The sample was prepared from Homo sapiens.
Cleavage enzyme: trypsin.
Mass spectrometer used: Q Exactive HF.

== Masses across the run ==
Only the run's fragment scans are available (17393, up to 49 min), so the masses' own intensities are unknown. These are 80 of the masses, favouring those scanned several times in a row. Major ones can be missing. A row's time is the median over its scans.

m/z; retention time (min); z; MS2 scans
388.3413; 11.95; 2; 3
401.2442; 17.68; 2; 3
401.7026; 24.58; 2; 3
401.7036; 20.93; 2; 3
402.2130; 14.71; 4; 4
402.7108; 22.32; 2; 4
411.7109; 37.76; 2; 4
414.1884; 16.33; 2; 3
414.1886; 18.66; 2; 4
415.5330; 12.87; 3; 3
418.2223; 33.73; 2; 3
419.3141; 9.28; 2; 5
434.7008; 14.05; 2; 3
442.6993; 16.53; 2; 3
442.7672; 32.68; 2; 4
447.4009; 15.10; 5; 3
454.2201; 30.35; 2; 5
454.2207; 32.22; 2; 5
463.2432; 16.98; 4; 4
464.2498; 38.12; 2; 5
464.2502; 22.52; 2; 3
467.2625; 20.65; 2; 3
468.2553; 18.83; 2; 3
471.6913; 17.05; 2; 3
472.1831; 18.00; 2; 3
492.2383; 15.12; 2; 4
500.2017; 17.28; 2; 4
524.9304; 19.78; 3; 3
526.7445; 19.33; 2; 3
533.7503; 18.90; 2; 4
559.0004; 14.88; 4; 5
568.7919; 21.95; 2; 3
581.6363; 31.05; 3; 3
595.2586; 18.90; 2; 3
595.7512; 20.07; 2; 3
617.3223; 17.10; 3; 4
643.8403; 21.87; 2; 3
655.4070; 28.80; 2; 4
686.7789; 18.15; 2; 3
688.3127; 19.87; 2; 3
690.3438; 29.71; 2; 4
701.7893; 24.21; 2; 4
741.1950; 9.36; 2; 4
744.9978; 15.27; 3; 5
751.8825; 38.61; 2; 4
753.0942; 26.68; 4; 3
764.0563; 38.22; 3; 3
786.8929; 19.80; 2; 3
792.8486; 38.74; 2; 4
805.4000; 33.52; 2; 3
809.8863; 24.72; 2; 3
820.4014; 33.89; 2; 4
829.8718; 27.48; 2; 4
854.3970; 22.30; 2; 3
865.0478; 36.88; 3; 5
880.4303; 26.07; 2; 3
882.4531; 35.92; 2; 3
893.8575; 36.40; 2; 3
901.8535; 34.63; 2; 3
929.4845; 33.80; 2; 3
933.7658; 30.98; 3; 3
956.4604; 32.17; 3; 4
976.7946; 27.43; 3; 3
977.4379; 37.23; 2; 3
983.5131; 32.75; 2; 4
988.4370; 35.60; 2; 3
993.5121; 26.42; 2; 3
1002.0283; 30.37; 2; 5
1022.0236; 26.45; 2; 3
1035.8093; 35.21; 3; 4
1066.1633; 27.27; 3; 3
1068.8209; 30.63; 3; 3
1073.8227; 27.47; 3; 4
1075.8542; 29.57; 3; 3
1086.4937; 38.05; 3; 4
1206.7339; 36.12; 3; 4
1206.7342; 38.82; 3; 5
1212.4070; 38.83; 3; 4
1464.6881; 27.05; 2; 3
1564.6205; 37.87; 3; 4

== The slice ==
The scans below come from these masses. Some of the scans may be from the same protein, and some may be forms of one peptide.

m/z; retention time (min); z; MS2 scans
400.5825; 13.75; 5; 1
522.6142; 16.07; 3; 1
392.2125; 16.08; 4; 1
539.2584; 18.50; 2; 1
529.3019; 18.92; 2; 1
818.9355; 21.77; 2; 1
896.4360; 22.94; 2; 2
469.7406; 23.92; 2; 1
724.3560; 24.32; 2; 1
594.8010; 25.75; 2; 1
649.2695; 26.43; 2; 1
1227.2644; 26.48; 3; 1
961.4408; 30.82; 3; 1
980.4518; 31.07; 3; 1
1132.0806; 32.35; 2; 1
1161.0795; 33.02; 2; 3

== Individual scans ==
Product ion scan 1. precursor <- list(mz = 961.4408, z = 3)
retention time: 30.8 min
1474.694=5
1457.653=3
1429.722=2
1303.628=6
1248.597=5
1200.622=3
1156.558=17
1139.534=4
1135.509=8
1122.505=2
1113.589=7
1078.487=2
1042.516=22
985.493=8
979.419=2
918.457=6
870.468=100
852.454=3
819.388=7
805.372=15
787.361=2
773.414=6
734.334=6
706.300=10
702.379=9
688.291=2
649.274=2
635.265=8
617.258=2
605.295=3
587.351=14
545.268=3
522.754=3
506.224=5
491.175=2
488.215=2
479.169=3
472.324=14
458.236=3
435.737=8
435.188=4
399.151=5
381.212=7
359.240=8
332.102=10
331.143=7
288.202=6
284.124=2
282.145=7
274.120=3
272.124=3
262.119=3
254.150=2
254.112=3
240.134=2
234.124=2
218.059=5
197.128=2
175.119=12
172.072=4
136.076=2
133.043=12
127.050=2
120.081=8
Peak annotations:
| m/z | ion |
|---|---|
| 175.12 | y1 |
| 288.20 | y2 |
| 359.24 | y3 |
| 472.32 | y4 |
| 587.35 | y5 |
| 702.38 | y6 |
| 773.41 | y7 |
| 870.47 | y8 |
| 435.74 | y8^2 |
| 985.49 | y9 |
| 1042.52 | y10 |
| 1156.56 | y11 |
| 1303.63 | y12 |
| 1474.69 | y14 |
| 197.13 | b2 |
| 605.30 | b6 |
| 734.33 | b7 |
| 805.37 | b8 |
| 918.46 | b9 |
| 1078.49 | b10 |
| 1135.51 | b11 |
| 1248.60 | b12 |
| 852.45 | y8-18 |
| 1457.65 | y14-17 |
| 787.36 | b8-18 |
| 172.07 | internal GN |
| 218.06 | internal C[Carbamidomethyl]G |
| 234.12 | internal NF-28 |
| 254.11 | internal PSS-18 |
| 262.12 | internal NF |
| 272.12 | internal PSS |
| 274.12 | internal LC[Carbamidomethyl] |
| 284.12 | internal DPA |
| 331.14 | internal LC[Carbamidomethyl]G |
| 332.10 | internal C[Carbamidomethyl]GN |
| 399.15 | internal DPAD |
| 435.19 | internal PSSY |
| 479.17 | internal C[Carbamidomethyl]GNF |
| 491.18 | internal C[Carbamidomethyl]GLC[Carbamidomethyl] |
| 506.22 | internal PSSYA |
| 635.27 | internal PSSYAE |
| 120.08 | imm(F) |
| 133.04 | imm(C(cam)) |
| 136.08 | imm(Y) |
Candidate: VPSSYAEALC[Carbamidomethyl]GLC[Carbamidomethyl]GNFNGDPADDLALR (very high)
Source protein: IgGFc-binding protein (FCGBP, Q9Y6R7)

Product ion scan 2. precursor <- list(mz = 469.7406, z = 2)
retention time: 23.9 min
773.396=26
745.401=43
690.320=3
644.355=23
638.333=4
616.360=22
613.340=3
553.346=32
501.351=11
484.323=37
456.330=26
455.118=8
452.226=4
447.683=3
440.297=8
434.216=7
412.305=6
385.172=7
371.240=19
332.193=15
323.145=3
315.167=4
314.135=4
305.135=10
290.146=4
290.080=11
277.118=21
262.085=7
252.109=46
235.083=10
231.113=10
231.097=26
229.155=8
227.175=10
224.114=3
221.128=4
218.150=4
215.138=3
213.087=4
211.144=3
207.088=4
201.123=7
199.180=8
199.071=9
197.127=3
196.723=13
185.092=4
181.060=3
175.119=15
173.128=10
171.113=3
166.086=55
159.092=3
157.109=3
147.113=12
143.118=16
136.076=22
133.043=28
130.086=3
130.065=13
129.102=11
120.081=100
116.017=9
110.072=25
Peak annotations:
| m/z | ion |
|---|---|
| 166.09 | y1 |
| 371.24 | b3 |
| 484.32 | b4 |
| 644.36 | b5 |
| 773.40 | b6 |
| 277.12 | y2-18 |
| 456.33 | a4 |
| 616.36 | a5 |
| 745.40 | a6 |
| 120.08 | imm(F) |
| 133.04 | imm(C(cam)) |
Candidate: RLTIC[Carbamidomethyl]EF (high)
Source protein: Pulmonary surfactant-associated protein A1 (SFTPA1, Q8IWL2) (or a close relative)

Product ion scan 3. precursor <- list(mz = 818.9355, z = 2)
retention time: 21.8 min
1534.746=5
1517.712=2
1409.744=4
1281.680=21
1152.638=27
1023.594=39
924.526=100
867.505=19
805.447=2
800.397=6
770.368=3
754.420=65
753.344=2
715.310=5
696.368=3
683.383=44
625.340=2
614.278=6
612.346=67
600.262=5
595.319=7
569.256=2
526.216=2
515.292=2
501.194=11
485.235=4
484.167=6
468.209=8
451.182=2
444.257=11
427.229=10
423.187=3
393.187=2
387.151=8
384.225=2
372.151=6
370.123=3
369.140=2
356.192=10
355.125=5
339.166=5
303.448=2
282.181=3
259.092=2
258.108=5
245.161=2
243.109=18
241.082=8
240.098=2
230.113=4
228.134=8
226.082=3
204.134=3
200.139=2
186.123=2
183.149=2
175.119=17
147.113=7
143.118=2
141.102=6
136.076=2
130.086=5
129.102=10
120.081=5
Peak annotations:
| m/z | ion |
|---|---|
| 175.12 | y1 |
| 444.26 | y4 |
| 515.29 | y5 |
| 612.35 | y6 |
| 683.38 | y7 |
| 754.42 | y8 |
| 867.51 | y9 |
| 924.53 | y10 |
| 1023.59 | y11 |
| 1152.64 | y12 |
| 1281.68 | y13 |
| 1409.74 | y14 |
| 228.13 | b2 |
| 356.19 | b3 |
| 485.24 | b4 |
| 614.28 | b5 |
| 770.37 | b7 |
| 427.23 | y4-17 |
| 595.32 | y6-17 |
| 696.37 | y14-18^2 |
| 339.17 | b3-17 |
| 468.21 | b4-17 |
| 753.34 | b7-17 |
| 200.14 | a2 |
| 230.11 | internal QE-28 |
| 240.10 | internal QE-18 |
| 241.08 | internal EE-18 |
| 243.11 | internal NQ |
| 258.11 | internal QE |
| 259.09 | internal EE |
| 369.14 | internal QEE-18 |
| 372.15 | internal NQE |
| 387.15 | internal QEE |
| 501.19 | internal NQEE |
Candidate: INQEEVGLAAPAPTAR (very high)
Source protein: Myeloid cell nuclear differentiation antigen (MNDA, P41218)

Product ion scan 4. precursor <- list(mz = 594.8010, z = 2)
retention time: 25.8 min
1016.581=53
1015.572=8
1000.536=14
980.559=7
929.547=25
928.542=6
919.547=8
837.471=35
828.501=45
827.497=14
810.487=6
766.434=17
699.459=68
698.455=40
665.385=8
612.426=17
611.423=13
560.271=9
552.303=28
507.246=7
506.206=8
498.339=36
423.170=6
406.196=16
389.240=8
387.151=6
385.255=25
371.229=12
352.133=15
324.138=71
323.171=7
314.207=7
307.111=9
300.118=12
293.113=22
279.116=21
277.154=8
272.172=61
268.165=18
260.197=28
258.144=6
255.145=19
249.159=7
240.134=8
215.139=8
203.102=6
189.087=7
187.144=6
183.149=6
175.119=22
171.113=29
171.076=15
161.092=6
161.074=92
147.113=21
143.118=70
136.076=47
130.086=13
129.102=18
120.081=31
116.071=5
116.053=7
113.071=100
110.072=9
Peak annotations:
| m/z | ion |
|---|---|
| 147.11 | y1 |
| 260.20 | y2 |
| 389.24 | y3 |
| 552.30 | y4 |
| 665.39 | y5 |
| 766.43 | y6 |
| 837.47 | y7 |
| 1000.54 | y8 |
| 352.13 | b2 |
| 423.17 | b3 |
| 129.10 | y1-18 |
| 130.09 | y1-17 |
| 371.23 | y3-18 |
| 506.21 | b4-18 |
| 161.07 | a1 |
| 324.14 | a2 |
| 406.20 | internal IYE |
| 507.25 | internal TIYE |
| 136.08 | imm(Y) |
Candidate: [Carbamidomethyl]-MYATIYELK (high)
Source protein: Neutrophil gelatinase-associated lipocalin (LCN2, P80188)

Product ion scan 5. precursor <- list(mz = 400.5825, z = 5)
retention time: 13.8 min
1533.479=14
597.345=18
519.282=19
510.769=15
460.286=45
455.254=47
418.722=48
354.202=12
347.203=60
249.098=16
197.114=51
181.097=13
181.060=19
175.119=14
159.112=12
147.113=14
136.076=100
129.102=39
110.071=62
Peak annotations: none
Candidate: unknown

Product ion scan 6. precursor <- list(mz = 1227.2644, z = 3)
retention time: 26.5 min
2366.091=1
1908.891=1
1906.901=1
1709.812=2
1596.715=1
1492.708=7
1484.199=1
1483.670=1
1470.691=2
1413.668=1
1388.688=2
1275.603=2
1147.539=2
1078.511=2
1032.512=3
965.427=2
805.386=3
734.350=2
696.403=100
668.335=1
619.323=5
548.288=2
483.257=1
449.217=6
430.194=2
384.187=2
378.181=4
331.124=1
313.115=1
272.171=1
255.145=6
Peak annotations: none
Candidate: unassigned

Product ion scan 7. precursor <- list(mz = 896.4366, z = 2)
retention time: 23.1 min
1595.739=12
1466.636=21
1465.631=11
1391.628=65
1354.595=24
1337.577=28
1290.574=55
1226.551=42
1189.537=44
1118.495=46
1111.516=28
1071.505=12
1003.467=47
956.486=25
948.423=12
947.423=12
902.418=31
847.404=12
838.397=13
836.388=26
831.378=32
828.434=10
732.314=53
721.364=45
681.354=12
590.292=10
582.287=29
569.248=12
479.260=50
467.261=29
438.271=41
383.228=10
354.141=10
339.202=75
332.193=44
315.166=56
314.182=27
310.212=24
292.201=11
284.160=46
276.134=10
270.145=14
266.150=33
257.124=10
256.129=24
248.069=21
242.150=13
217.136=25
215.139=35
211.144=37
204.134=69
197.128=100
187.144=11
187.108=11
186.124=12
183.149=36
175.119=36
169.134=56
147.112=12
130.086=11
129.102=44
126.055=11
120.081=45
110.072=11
Peak annotations:
| m/z | ion |
|---|---|
| 147.11 | y1 |
| 204.13 | y2 |
| 332.19 | y3 |
| 479.26 | y4 |
| 721.36 | y6 |
| 836.39 | y7 |
| 1111.52 | y9 |
| 1226.55 | y10 |
| 1354.60 | y11 |
| 1595.74 | y13 |
| 197.13 | b2 |
| 310.21 | b3 |
| 438.27 | b4 |
| 681.35 | b6 |
| 828.43 | b7 |
| 956.49 | b8 |
| 1071.51 | b9 |
| 129.10 | y1-18 |
| 130.09 | y1-17 |
| 186.12 | y2-18 |
| 187.11 | y2-17 |
| 314.18 | y3-18 |
| 315.17 | y3-17 |
| 590.29 | y5-17 |
| 947.42 | y8-17 |
| 1337.58 | y11-17 |
| 1465.63 | y12-17 |
| 838.40 | y14-17^2 |
| 292.20 | b3-18 |
| 169.13 | a2 |
| 183.15 | internal PL-28 |
| 211.14 | internal PL |
| 242.15 | internal LQ |
| 257.12 | internal QQ |
| 276.13 | internal FQ |
| 339.20 | internal PLQ |
| 467.26 | internal PLQQ |
| 582.29 | internal PLQQN[Deamidated] |
| 120.08 | imm(F) |
| 948.42 | y8-17+i |
Candidate: VPLQQN[Deamidated]FQDNQFQGK (very high)
Source protein: Neutrophil gelatinase-associated lipocalin (LCN2, P80188)

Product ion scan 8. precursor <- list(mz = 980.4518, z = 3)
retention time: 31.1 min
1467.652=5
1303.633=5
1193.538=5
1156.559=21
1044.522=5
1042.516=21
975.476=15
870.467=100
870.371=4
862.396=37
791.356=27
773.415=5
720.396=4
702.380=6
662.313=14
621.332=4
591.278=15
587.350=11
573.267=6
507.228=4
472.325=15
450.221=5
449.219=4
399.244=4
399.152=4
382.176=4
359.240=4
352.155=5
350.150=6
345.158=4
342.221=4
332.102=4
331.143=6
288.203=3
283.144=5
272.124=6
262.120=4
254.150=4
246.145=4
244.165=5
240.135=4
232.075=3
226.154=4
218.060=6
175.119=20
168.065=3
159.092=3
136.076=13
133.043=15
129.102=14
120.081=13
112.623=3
Compared with scan 1, this peptide measures about 57.03 Da heavier. Recurring here: scan 1's y4, y5, y6, y7, y8, y10, y11 and y12. Shifted by that mass: that scan's b6 to 662.31, b7 to 791.36, b8 to 862.40, b9 to 975.48.
Peak annotations:
| m/z | ion |
|---|---|
| 175.12 | y1 |
| 288.20 | y2 |
| 359.24 | y3 |
| 472.33 | y4 |
| 587.35 | y5 |
| 702.38 | y6 |
| 773.42 | y7 |
| 870.47 | y8 |
| 1042.52 | y10 |
| 1156.56 | y11 |
| 1303.63 | y12 |
| 254.15 | b2 |
| 591.28 | b5 |
| 662.31 | b6 |
| 791.36 | b7 |
| 862.40 | b8 |
| 975.48 | b9 |
| 573.27 | b5-18 |
| 129.10 | a1 |
| 226.15 | a2 |
| 218.06 | internal C[Carbamidomethyl]G |
| 262.12 | internal NF |
| 272.12 | internal PSS |
| 331.14 | internal LC[Carbamidomethyl]G |
| 332.10 | internal C[Carbamidomethyl]GN |
| 345.16 | internal ALC[Carbamidomethyl] |
| 399.15 | internal DPAD |
| 120.08 | imm(F) |
| 133.04 | imm(C(cam)) |
| 136.08 | imm(Y) |
Candidate: [Carbamidomethyl]-VPSSYAEALC[Carbamidomethyl]GLC[Carbamidomethyl]GNFNGDPADDLALR (moderate)
Source protein: IgGFc-binding protein (FCGBP, Q9Y6R7), if the peptide is right

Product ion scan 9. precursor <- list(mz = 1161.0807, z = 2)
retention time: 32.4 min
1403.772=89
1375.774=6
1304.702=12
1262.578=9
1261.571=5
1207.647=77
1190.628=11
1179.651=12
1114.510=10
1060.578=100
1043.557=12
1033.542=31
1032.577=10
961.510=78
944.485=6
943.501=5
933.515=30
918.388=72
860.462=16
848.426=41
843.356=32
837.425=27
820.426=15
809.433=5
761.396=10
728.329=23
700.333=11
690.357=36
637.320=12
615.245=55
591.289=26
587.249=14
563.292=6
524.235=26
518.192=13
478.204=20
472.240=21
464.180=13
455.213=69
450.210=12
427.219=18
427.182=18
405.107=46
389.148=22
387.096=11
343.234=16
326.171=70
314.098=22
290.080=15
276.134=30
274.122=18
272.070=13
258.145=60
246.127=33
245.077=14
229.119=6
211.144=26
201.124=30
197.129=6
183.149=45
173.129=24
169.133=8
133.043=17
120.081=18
Peak annotations:
| m/z | ion |
|---|---|
| 464.18 | y4 |
| 918.39 | y8 |
| 1114.51 | y10 |
| 1261.57 | y11 |
| 201.12 | b2 |
| 258.15 | b3 |
| 848.43 | b8 |
| 961.51 | b9 |
| 1060.58 | b10 |
| 1207.65 | b11 |
| 1304.70 | b12 |
| 1403.77 | b13 |
| 943.50 | b9-18 |
| 944.49 | b9-17 |
| 1043.56 | b10-17 |
| 1190.63 | b11-17 |
| 173.13 | a2 |
| 820.43 | a8 |
| 933.52 | a9 |
| 1032.58 | a10 |
| 1179.65 | a11 |
| 1375.77 | a13 |
| 326.17 | internal PID |
| 389.15 | internal C[Carbamidomethyl]ID |
| 405.11 | internal DQ[Deamidated]C[Carbamidomethyl] |
| 455.21 | internal PIDQ[Deamidated] |
| 478.20 | internal PENH |
| 518.19 | internal IDQ[Deamidated]C[Carbamidomethyl] |
| 591.29 | internal PENHI |
| 615.25 | internal PIDQ[Deamidated]C[Carbamidomethyl] |
| 690.36 | internal PENHIV |
| 728.33 | internal PIDQ[Deamidated]C[Carbamidomethyl]I |
| 120.08 | imm(F) |
| 133.04 | imm(C(cam)) |
Candidate: SLGLPENHIVFPVPIDQ[Deamidated]C[Carbamidomethyl]IDG (high)
Source protein: Neutrophil gelatinase-associated lipocalin (LCN2, P80188)

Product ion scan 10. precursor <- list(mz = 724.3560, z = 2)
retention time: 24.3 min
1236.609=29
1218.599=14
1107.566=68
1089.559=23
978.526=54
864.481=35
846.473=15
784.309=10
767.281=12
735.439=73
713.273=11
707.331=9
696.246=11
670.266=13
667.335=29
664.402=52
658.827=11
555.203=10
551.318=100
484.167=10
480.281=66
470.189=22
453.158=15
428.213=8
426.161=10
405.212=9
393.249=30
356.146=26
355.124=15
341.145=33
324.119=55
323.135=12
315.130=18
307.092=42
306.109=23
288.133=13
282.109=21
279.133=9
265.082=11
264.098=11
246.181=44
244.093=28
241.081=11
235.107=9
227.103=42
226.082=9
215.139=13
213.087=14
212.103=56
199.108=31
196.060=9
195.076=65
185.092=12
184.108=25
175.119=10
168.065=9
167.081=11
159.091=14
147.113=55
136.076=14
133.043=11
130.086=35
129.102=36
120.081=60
Peak annotations:
| m/z | ion |
|---|---|
| 147.11 | y1 |
| 246.18 | y2 |
| 393.25 | y3 |
| 480.28 | y4 |
| 551.32 | y5 |
| 664.40 | y6 |
| 735.44 | y7 |
| 864.48 | y8 |
| 978.53 | y9 |
| 1107.57 | y10 |
| 1236.61 | y11 |
| 667.34 | y12^2 |
| 212.10 | b2 |
| 341.15 | b3 |
| 470.19 | b4 |
| 713.27 | b6 |
| 784.31 | b7 |
| 129.10 | y1-18 |
| 130.09 | y1-17 |
| 846.47 | y8-18 |
| 1089.56 | y10-18 |
| 1218.60 | y11-18 |
| 658.83 | y12-17^2 |
| 195.08 | b2-17 |
| 323.14 | b3-18 |
| 324.12 | b3-17 |
| 453.16 | b4-17 |
| 696.25 | b6-17 |
| 767.28 | b7-17 |
| 184.11 | a2 |
| 199.11 | internal PE-28 |
| 226.08 | internal EN-18 |
| 227.10 | internal PE |
| 235.11 | internal SF |
| 244.09 | internal EN |
| 315.13 | internal NEA |
| 356.15 | internal PEE |
| 405.21 | internal ASFV |
| 428.21 | internal NEAI |
| 670.27 | internal PEENEA |
| 120.08 | imm(F) |
Candidate: NPEENEAIASFVK (very high)
Source protein: Pulmonary surfactant-associated protein A1 (SFTPA1, Q8IWL2) (or a close relative)

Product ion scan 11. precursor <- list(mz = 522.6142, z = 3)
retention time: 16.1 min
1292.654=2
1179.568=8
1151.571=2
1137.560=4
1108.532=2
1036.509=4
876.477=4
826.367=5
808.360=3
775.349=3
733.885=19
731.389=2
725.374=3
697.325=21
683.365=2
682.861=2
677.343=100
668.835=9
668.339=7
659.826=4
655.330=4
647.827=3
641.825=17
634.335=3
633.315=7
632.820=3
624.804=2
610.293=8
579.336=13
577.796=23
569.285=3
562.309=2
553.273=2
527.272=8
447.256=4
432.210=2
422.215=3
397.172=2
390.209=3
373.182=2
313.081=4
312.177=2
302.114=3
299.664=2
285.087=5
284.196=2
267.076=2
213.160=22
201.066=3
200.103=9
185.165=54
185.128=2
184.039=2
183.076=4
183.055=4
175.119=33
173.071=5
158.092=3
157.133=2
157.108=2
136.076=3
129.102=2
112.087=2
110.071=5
Peak annotations:
| m/z | ion |
|---|---|
| 175.12 | y1 |
| 312.18 | y2 |
| 579.34 | y5 |
| 447.26 | y8^2 |
| 527.27 | y9^2 |
| 577.80 | y10^2 |
| 641.83 | y11^2 |
| 677.34 | y12^2 |
| 733.89 | y13^2 |
| 213.16 | b2 |
| 284.20 | b3 |
| 157.11 | y1-18 |
| 158.09 | y1-17 |
| 562.31 | y5-17 |
| 876.48 | y8-17 |
| 1036.51 | y9-17 |
| 1137.56 | y10-17 |
| 569.29 | y10-17^2 |
| 632.82 | y11-18^2 |
| 633.32 | y11-17^2 |
| 668.34 | y12-18^2 |
| 668.84 | y12-17^2 |
| 725.37 | y13-17^2 |
| 185.17 | a2 |
| 157.13 | internal LA-28 |
| 185.13 | internal LA |
| 200.10 | internal AQ |
| 110.07 | imm(H) |
| 112.09 | imm(R-17) |
Candidate: VLAQTC[Carbamidomethyl]GTRPGLHR (very high)
Source protein: IgGFc-binding protein (FCGBP, Q9Y6R7)

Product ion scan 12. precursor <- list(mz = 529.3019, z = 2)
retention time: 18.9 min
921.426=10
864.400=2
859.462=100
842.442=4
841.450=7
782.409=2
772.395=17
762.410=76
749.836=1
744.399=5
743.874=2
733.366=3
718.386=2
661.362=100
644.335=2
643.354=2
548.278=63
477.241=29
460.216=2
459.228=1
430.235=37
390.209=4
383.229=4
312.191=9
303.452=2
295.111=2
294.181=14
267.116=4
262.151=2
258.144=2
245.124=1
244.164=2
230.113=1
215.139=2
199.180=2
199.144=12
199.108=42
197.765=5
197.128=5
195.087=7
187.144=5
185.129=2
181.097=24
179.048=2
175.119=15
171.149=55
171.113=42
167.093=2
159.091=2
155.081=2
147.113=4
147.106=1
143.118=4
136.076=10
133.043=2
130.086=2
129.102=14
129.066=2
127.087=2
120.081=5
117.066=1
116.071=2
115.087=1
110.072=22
Peak annotations:
| m/z | ion |
|---|---|
| 175.12 | y1 |
| 262.15 | y2 |
| 390.21 | y3 |
| 477.24 | y4 |
| 548.28 | y5 |
| 661.36 | y6 |
| 762.41 | y7 |
| 859.46 | y8 |
| 430.24 | y8^2 |
| 199.14 | b2 |
| 245.12 | y2-17 |
| 459.23 | y4-18 |
| 460.22 | y4-17 |
| 643.35 | y6-18 |
| 644.34 | y6-17 |
| 744.40 | y7-18 |
| 841.45 | y8-18 |
| 842.44 | y8-17 |
| 171.15 | a2 |
| 171.11 | internal PT-28 |
| 181.10 | internal PT-18 |
| 185.13 | internal LA |
| 187.14 | internal TL-28 |
| 197.13 | internal VP |
| 199.11 | internal PT |
| 215.14 | internal TL |
| 294.18 | internal PTL-18 |
| 312.19 | internal PTL |
| 383.23 | internal PTLA |
Candidate: VVPTLASQSR (very high)
Source protein: IgGFc-binding protein (FCGBP, Q9Y6R7)

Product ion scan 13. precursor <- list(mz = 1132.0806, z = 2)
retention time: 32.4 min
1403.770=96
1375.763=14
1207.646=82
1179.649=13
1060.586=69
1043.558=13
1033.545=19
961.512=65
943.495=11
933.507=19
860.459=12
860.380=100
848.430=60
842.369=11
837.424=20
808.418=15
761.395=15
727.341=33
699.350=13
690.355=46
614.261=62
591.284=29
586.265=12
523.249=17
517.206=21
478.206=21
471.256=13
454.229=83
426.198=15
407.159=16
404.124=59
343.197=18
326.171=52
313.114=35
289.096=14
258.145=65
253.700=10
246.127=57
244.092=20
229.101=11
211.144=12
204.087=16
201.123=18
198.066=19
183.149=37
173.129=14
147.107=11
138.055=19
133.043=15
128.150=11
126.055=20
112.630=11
Against scan 9, this peptide measures about 58.00 Da lighter. The peaks in common include that scan's b2, b3, b8, b9, b10, b11 and b13. Shifted by that mass: scan 9's y8 to 860.38 (y7 here).
Peak annotations:
| m/z | ion |
|---|---|
| 407.16 | y3 |
| 860.38 | y7 |
| 201.12 | b2 |
| 258.15 | b3 |
| 848.43 | b8 |
| 961.51 | b9 |
| 1060.59 | b10 |
| 1207.65 | b11 |
| 1403.77 | b13 |
| 517.21 | y4-18 |
| 842.37 | y7-18 |
| 943.50 | b9-18 |
| 1043.56 | b10-17 |
| 173.13 | a2 |
| 1179.65 | a11 |
| 183.15 | internal LP-28 |
| 211.14 | internal LP |
| 244.09 | internal EN |
| 289.10 | internal QC[Carbamidomethyl] |
| 326.17 | internal PID |
| 404.12 | internal DQC[Carbamidomethyl] |
| 454.23 | internal LPEN |
| 478.21 | internal PENH |
| 614.26 | internal PIDQC[Carbamidomethyl] |
| 690.36 | internal PENHIV |
| 727.34 | internal PIDQC[Carbamidomethyl]I |
| 133.04 | imm(C(cam)) |
Candidate: SLGLPENHIVFPVPIDQC[Carbamidomethyl]ID (high)
Source protein: Neutrophil gelatinase-associated lipocalin (LCN2, P80188)

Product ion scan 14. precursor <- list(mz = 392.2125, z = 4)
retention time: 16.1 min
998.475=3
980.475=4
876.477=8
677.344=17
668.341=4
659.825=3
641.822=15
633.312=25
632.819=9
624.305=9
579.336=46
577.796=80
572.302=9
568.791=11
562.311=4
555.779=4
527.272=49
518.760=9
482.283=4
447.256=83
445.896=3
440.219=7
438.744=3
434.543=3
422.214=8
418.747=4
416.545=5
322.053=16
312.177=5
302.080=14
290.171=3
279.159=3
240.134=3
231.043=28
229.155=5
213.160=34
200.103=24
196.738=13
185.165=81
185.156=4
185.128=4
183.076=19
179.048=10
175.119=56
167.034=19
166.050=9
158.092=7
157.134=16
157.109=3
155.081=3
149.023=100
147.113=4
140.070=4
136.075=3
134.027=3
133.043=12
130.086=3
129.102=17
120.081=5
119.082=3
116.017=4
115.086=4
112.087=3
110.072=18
Same neutral mass as scan 11, in a different charge state and at about the same time. Recurring here: scan 11's y1, y2, y5, y8^2, y9^2, y10^2, y11^2 and y12^2.
Peak annotations:
| m/z | ion |
|---|---|
| 175.12 | y1 |
| 312.18 | y2 |
| 482.28 | y4 |
| 579.34 | y5 |
| 290.17 | y5^2 |
| 418.75 | y7^2 |
| 447.26 | y8^2 |
| 527.27 | y9^2 |
| 577.80 | y10^2 |
| 641.82 | y11^2 |
| 677.34 | y12^2 |
| 213.16 | b2 |
| 157.11 | y1-18 |
| 158.09 | y1-17 |
| 562.31 | y5-17 |
| 876.48 | y8-17 |
| 438.74 | y8-17^2 |
| 518.76 | y9-17^2 |
| 568.79 | y10-18^2 |
| 632.82 | y11-18^2 |
| 633.31 | y11-17^2 |
| 668.34 | y12-18^2 |
| 185.17 | a2 |
| 155.08 | internal PG |
| 157.13 | internal LA-28 |
| 185.13 | internal LA |
| 200.10 | internal AQ |
| 110.07 | imm(H) |
| 112.09 | imm(R-17) |
| 133.04 | imm(C(cam)) |
Candidate: VLAQTC[Carbamidomethyl]GTRPGLHR (very high)
Source protein: IgGFc-binding protein (FCGBP, Q9Y6R7)

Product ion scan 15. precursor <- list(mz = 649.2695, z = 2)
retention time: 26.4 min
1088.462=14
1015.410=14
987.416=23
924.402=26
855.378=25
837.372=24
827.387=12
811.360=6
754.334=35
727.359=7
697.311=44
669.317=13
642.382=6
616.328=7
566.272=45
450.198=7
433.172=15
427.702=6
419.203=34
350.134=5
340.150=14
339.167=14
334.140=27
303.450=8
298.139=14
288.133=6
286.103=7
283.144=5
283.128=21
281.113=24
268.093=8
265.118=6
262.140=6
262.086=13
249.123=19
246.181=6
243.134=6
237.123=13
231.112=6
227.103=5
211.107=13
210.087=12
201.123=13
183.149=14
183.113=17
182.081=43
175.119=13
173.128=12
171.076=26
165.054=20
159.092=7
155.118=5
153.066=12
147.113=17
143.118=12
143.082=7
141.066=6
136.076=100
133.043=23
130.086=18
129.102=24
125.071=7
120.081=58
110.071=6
Peak annotations:
| m/z | ion |
|---|---|
| 182.08 | y1 |
| 283.13 | y2 |
| 419.20 | b3 |
| 566.27 | b4 |
| 697.31 | b5 |
| 754.33 | b6 |
| 855.38 | b7 |
| 1015.41 | b8 |
| 265.12 | y2-18 |
| 340.15 | b5-18^2 |
| 837.37 | b7-18 |
| 669.32 | a5 |
| 827.39 | a7 |
| 987.42 | a8 |
| 262.09 | internal TC[Carbamidomethyl] |
| 120.08 | imm(F) |
| 133.04 | imm(C(cam)) |
| 136.08 | imm(Y) |
Candidate: RFDFMGTC[Carbamidomethyl]TY (very high)
Source protein: IgGFc-binding protein (FCGBP, Q9Y6R7)

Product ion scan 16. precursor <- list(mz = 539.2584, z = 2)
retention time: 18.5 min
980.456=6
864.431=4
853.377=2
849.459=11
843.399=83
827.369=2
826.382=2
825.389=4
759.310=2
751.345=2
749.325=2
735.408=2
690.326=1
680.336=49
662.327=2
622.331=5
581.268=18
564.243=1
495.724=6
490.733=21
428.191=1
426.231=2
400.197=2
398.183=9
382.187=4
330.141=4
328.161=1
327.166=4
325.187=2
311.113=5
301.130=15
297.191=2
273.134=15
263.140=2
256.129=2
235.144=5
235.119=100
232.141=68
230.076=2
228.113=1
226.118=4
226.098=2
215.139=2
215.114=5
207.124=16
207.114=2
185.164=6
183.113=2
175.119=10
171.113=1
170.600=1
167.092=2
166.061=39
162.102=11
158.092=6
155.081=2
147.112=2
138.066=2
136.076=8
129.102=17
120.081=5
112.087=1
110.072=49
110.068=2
Peak annotations:
| m/z | ion |
|---|---|
| 175.12 | y1 |
| 232.14 | y2 |
| 581.27 | y5 |
| 680.34 | y6 |
| 843.40 | y7 |
| 980.46 | y8 |
| 490.73 | y8^2 |
| 235.12 | b2 |
| 398.18 | b3 |
| 158.09 | y1-17 |
| 215.11 | y2-17 |
| 330.14 | y3-17 |
| 564.24 | y5-17 |
| 662.33 | y6-18 |
| 825.39 | y7-18 |
| 207.12 | a2 |
| 235.14 | internal YV-28 |
| 263.14 | internal YV |
| 273.13 | internal HY-28 |
| 301.13 | internal HY |
| 400.20 | internal HYV |
| 110.07 | imm(H) |
| 112.09 | imm(R-17) |
| 120.08 | imm(F) |
| 136.08 | imm(Y) |
Candidate: PHYVSFDGR (very high)
Source protein: IgGFc-binding protein (FCGBP, Q9Y6R7)

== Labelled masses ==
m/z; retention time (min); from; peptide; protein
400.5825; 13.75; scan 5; unknown; -
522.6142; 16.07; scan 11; VLAQTC[Carbamidomethyl]GTRPGLHR; FCGBP
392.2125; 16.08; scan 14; VLAQTC[Carbamidomethyl]GTRPGLHR; FCGBP
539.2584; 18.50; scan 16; PHYVSFDGR; FCGBP
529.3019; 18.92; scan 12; VVPTLASQSR; FCGBP
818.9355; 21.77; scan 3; INQEEVGLAAPAPTAR; MNDA
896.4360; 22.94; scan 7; VPLQQN[Deamidated]FQDNQFQGK; LCN2
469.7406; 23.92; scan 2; RLTIC[Carbamidomethyl]EF; SFTPA1 (or a close relative)
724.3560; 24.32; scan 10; NPEENEAIASFVK; SFTPA1 (or a close relative)
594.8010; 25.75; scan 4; [Carbamidomethyl]-MYATIYELK; LCN2
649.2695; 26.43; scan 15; RFDFMGTC[Carbamidomethyl]TY; FCGBP
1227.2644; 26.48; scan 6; unknown; -
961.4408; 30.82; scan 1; VPSSYAEALC[Carbamidomethyl]GLC[Carbamidomethyl]GNFNGDPADDLALR; FCGBP
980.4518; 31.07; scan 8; [Carbamidomethyl]-VPSSYAEALC[Carbamidomethyl]GLC[Carbamidomethyl]GNFNGDPADDLALR (uncertain); FCGBP, if the peptide is right
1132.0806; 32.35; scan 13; SLGLPENHIVFPVPIDQC[Carbamidomethyl]ID; LCN2
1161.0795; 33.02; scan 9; SLGLPENHIVFPVPIDQ[Deamidated]C[Carbamidomethyl]IDG; LCN2

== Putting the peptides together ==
- Scans 1, 11, 12, 14, 15 and 16: 5 peptides of IgGFc-binding protein (FCGBP, Q9Y6R7). These scans cover residues 253-262, 870-888, 991-1017 and 1277-1290 of its 5405 residues. Scan 8 may belong here too.
- Scans 2 and 10: 2 peptides of Pulmonary surfactant-associated protein A1 (SFTPA1, Q8IWL2). These scans cover residues 167-179 and 242-248 of its 248 residues. Each could also come from a close relative.
- Scans 4, 7, 9 and 13: 4 peptides of Neutrophil gelatinase-associated lipocalin (LCN2, P80188). These scans cover residues 36-50, 71-79 and 178-198 of its 198 residues.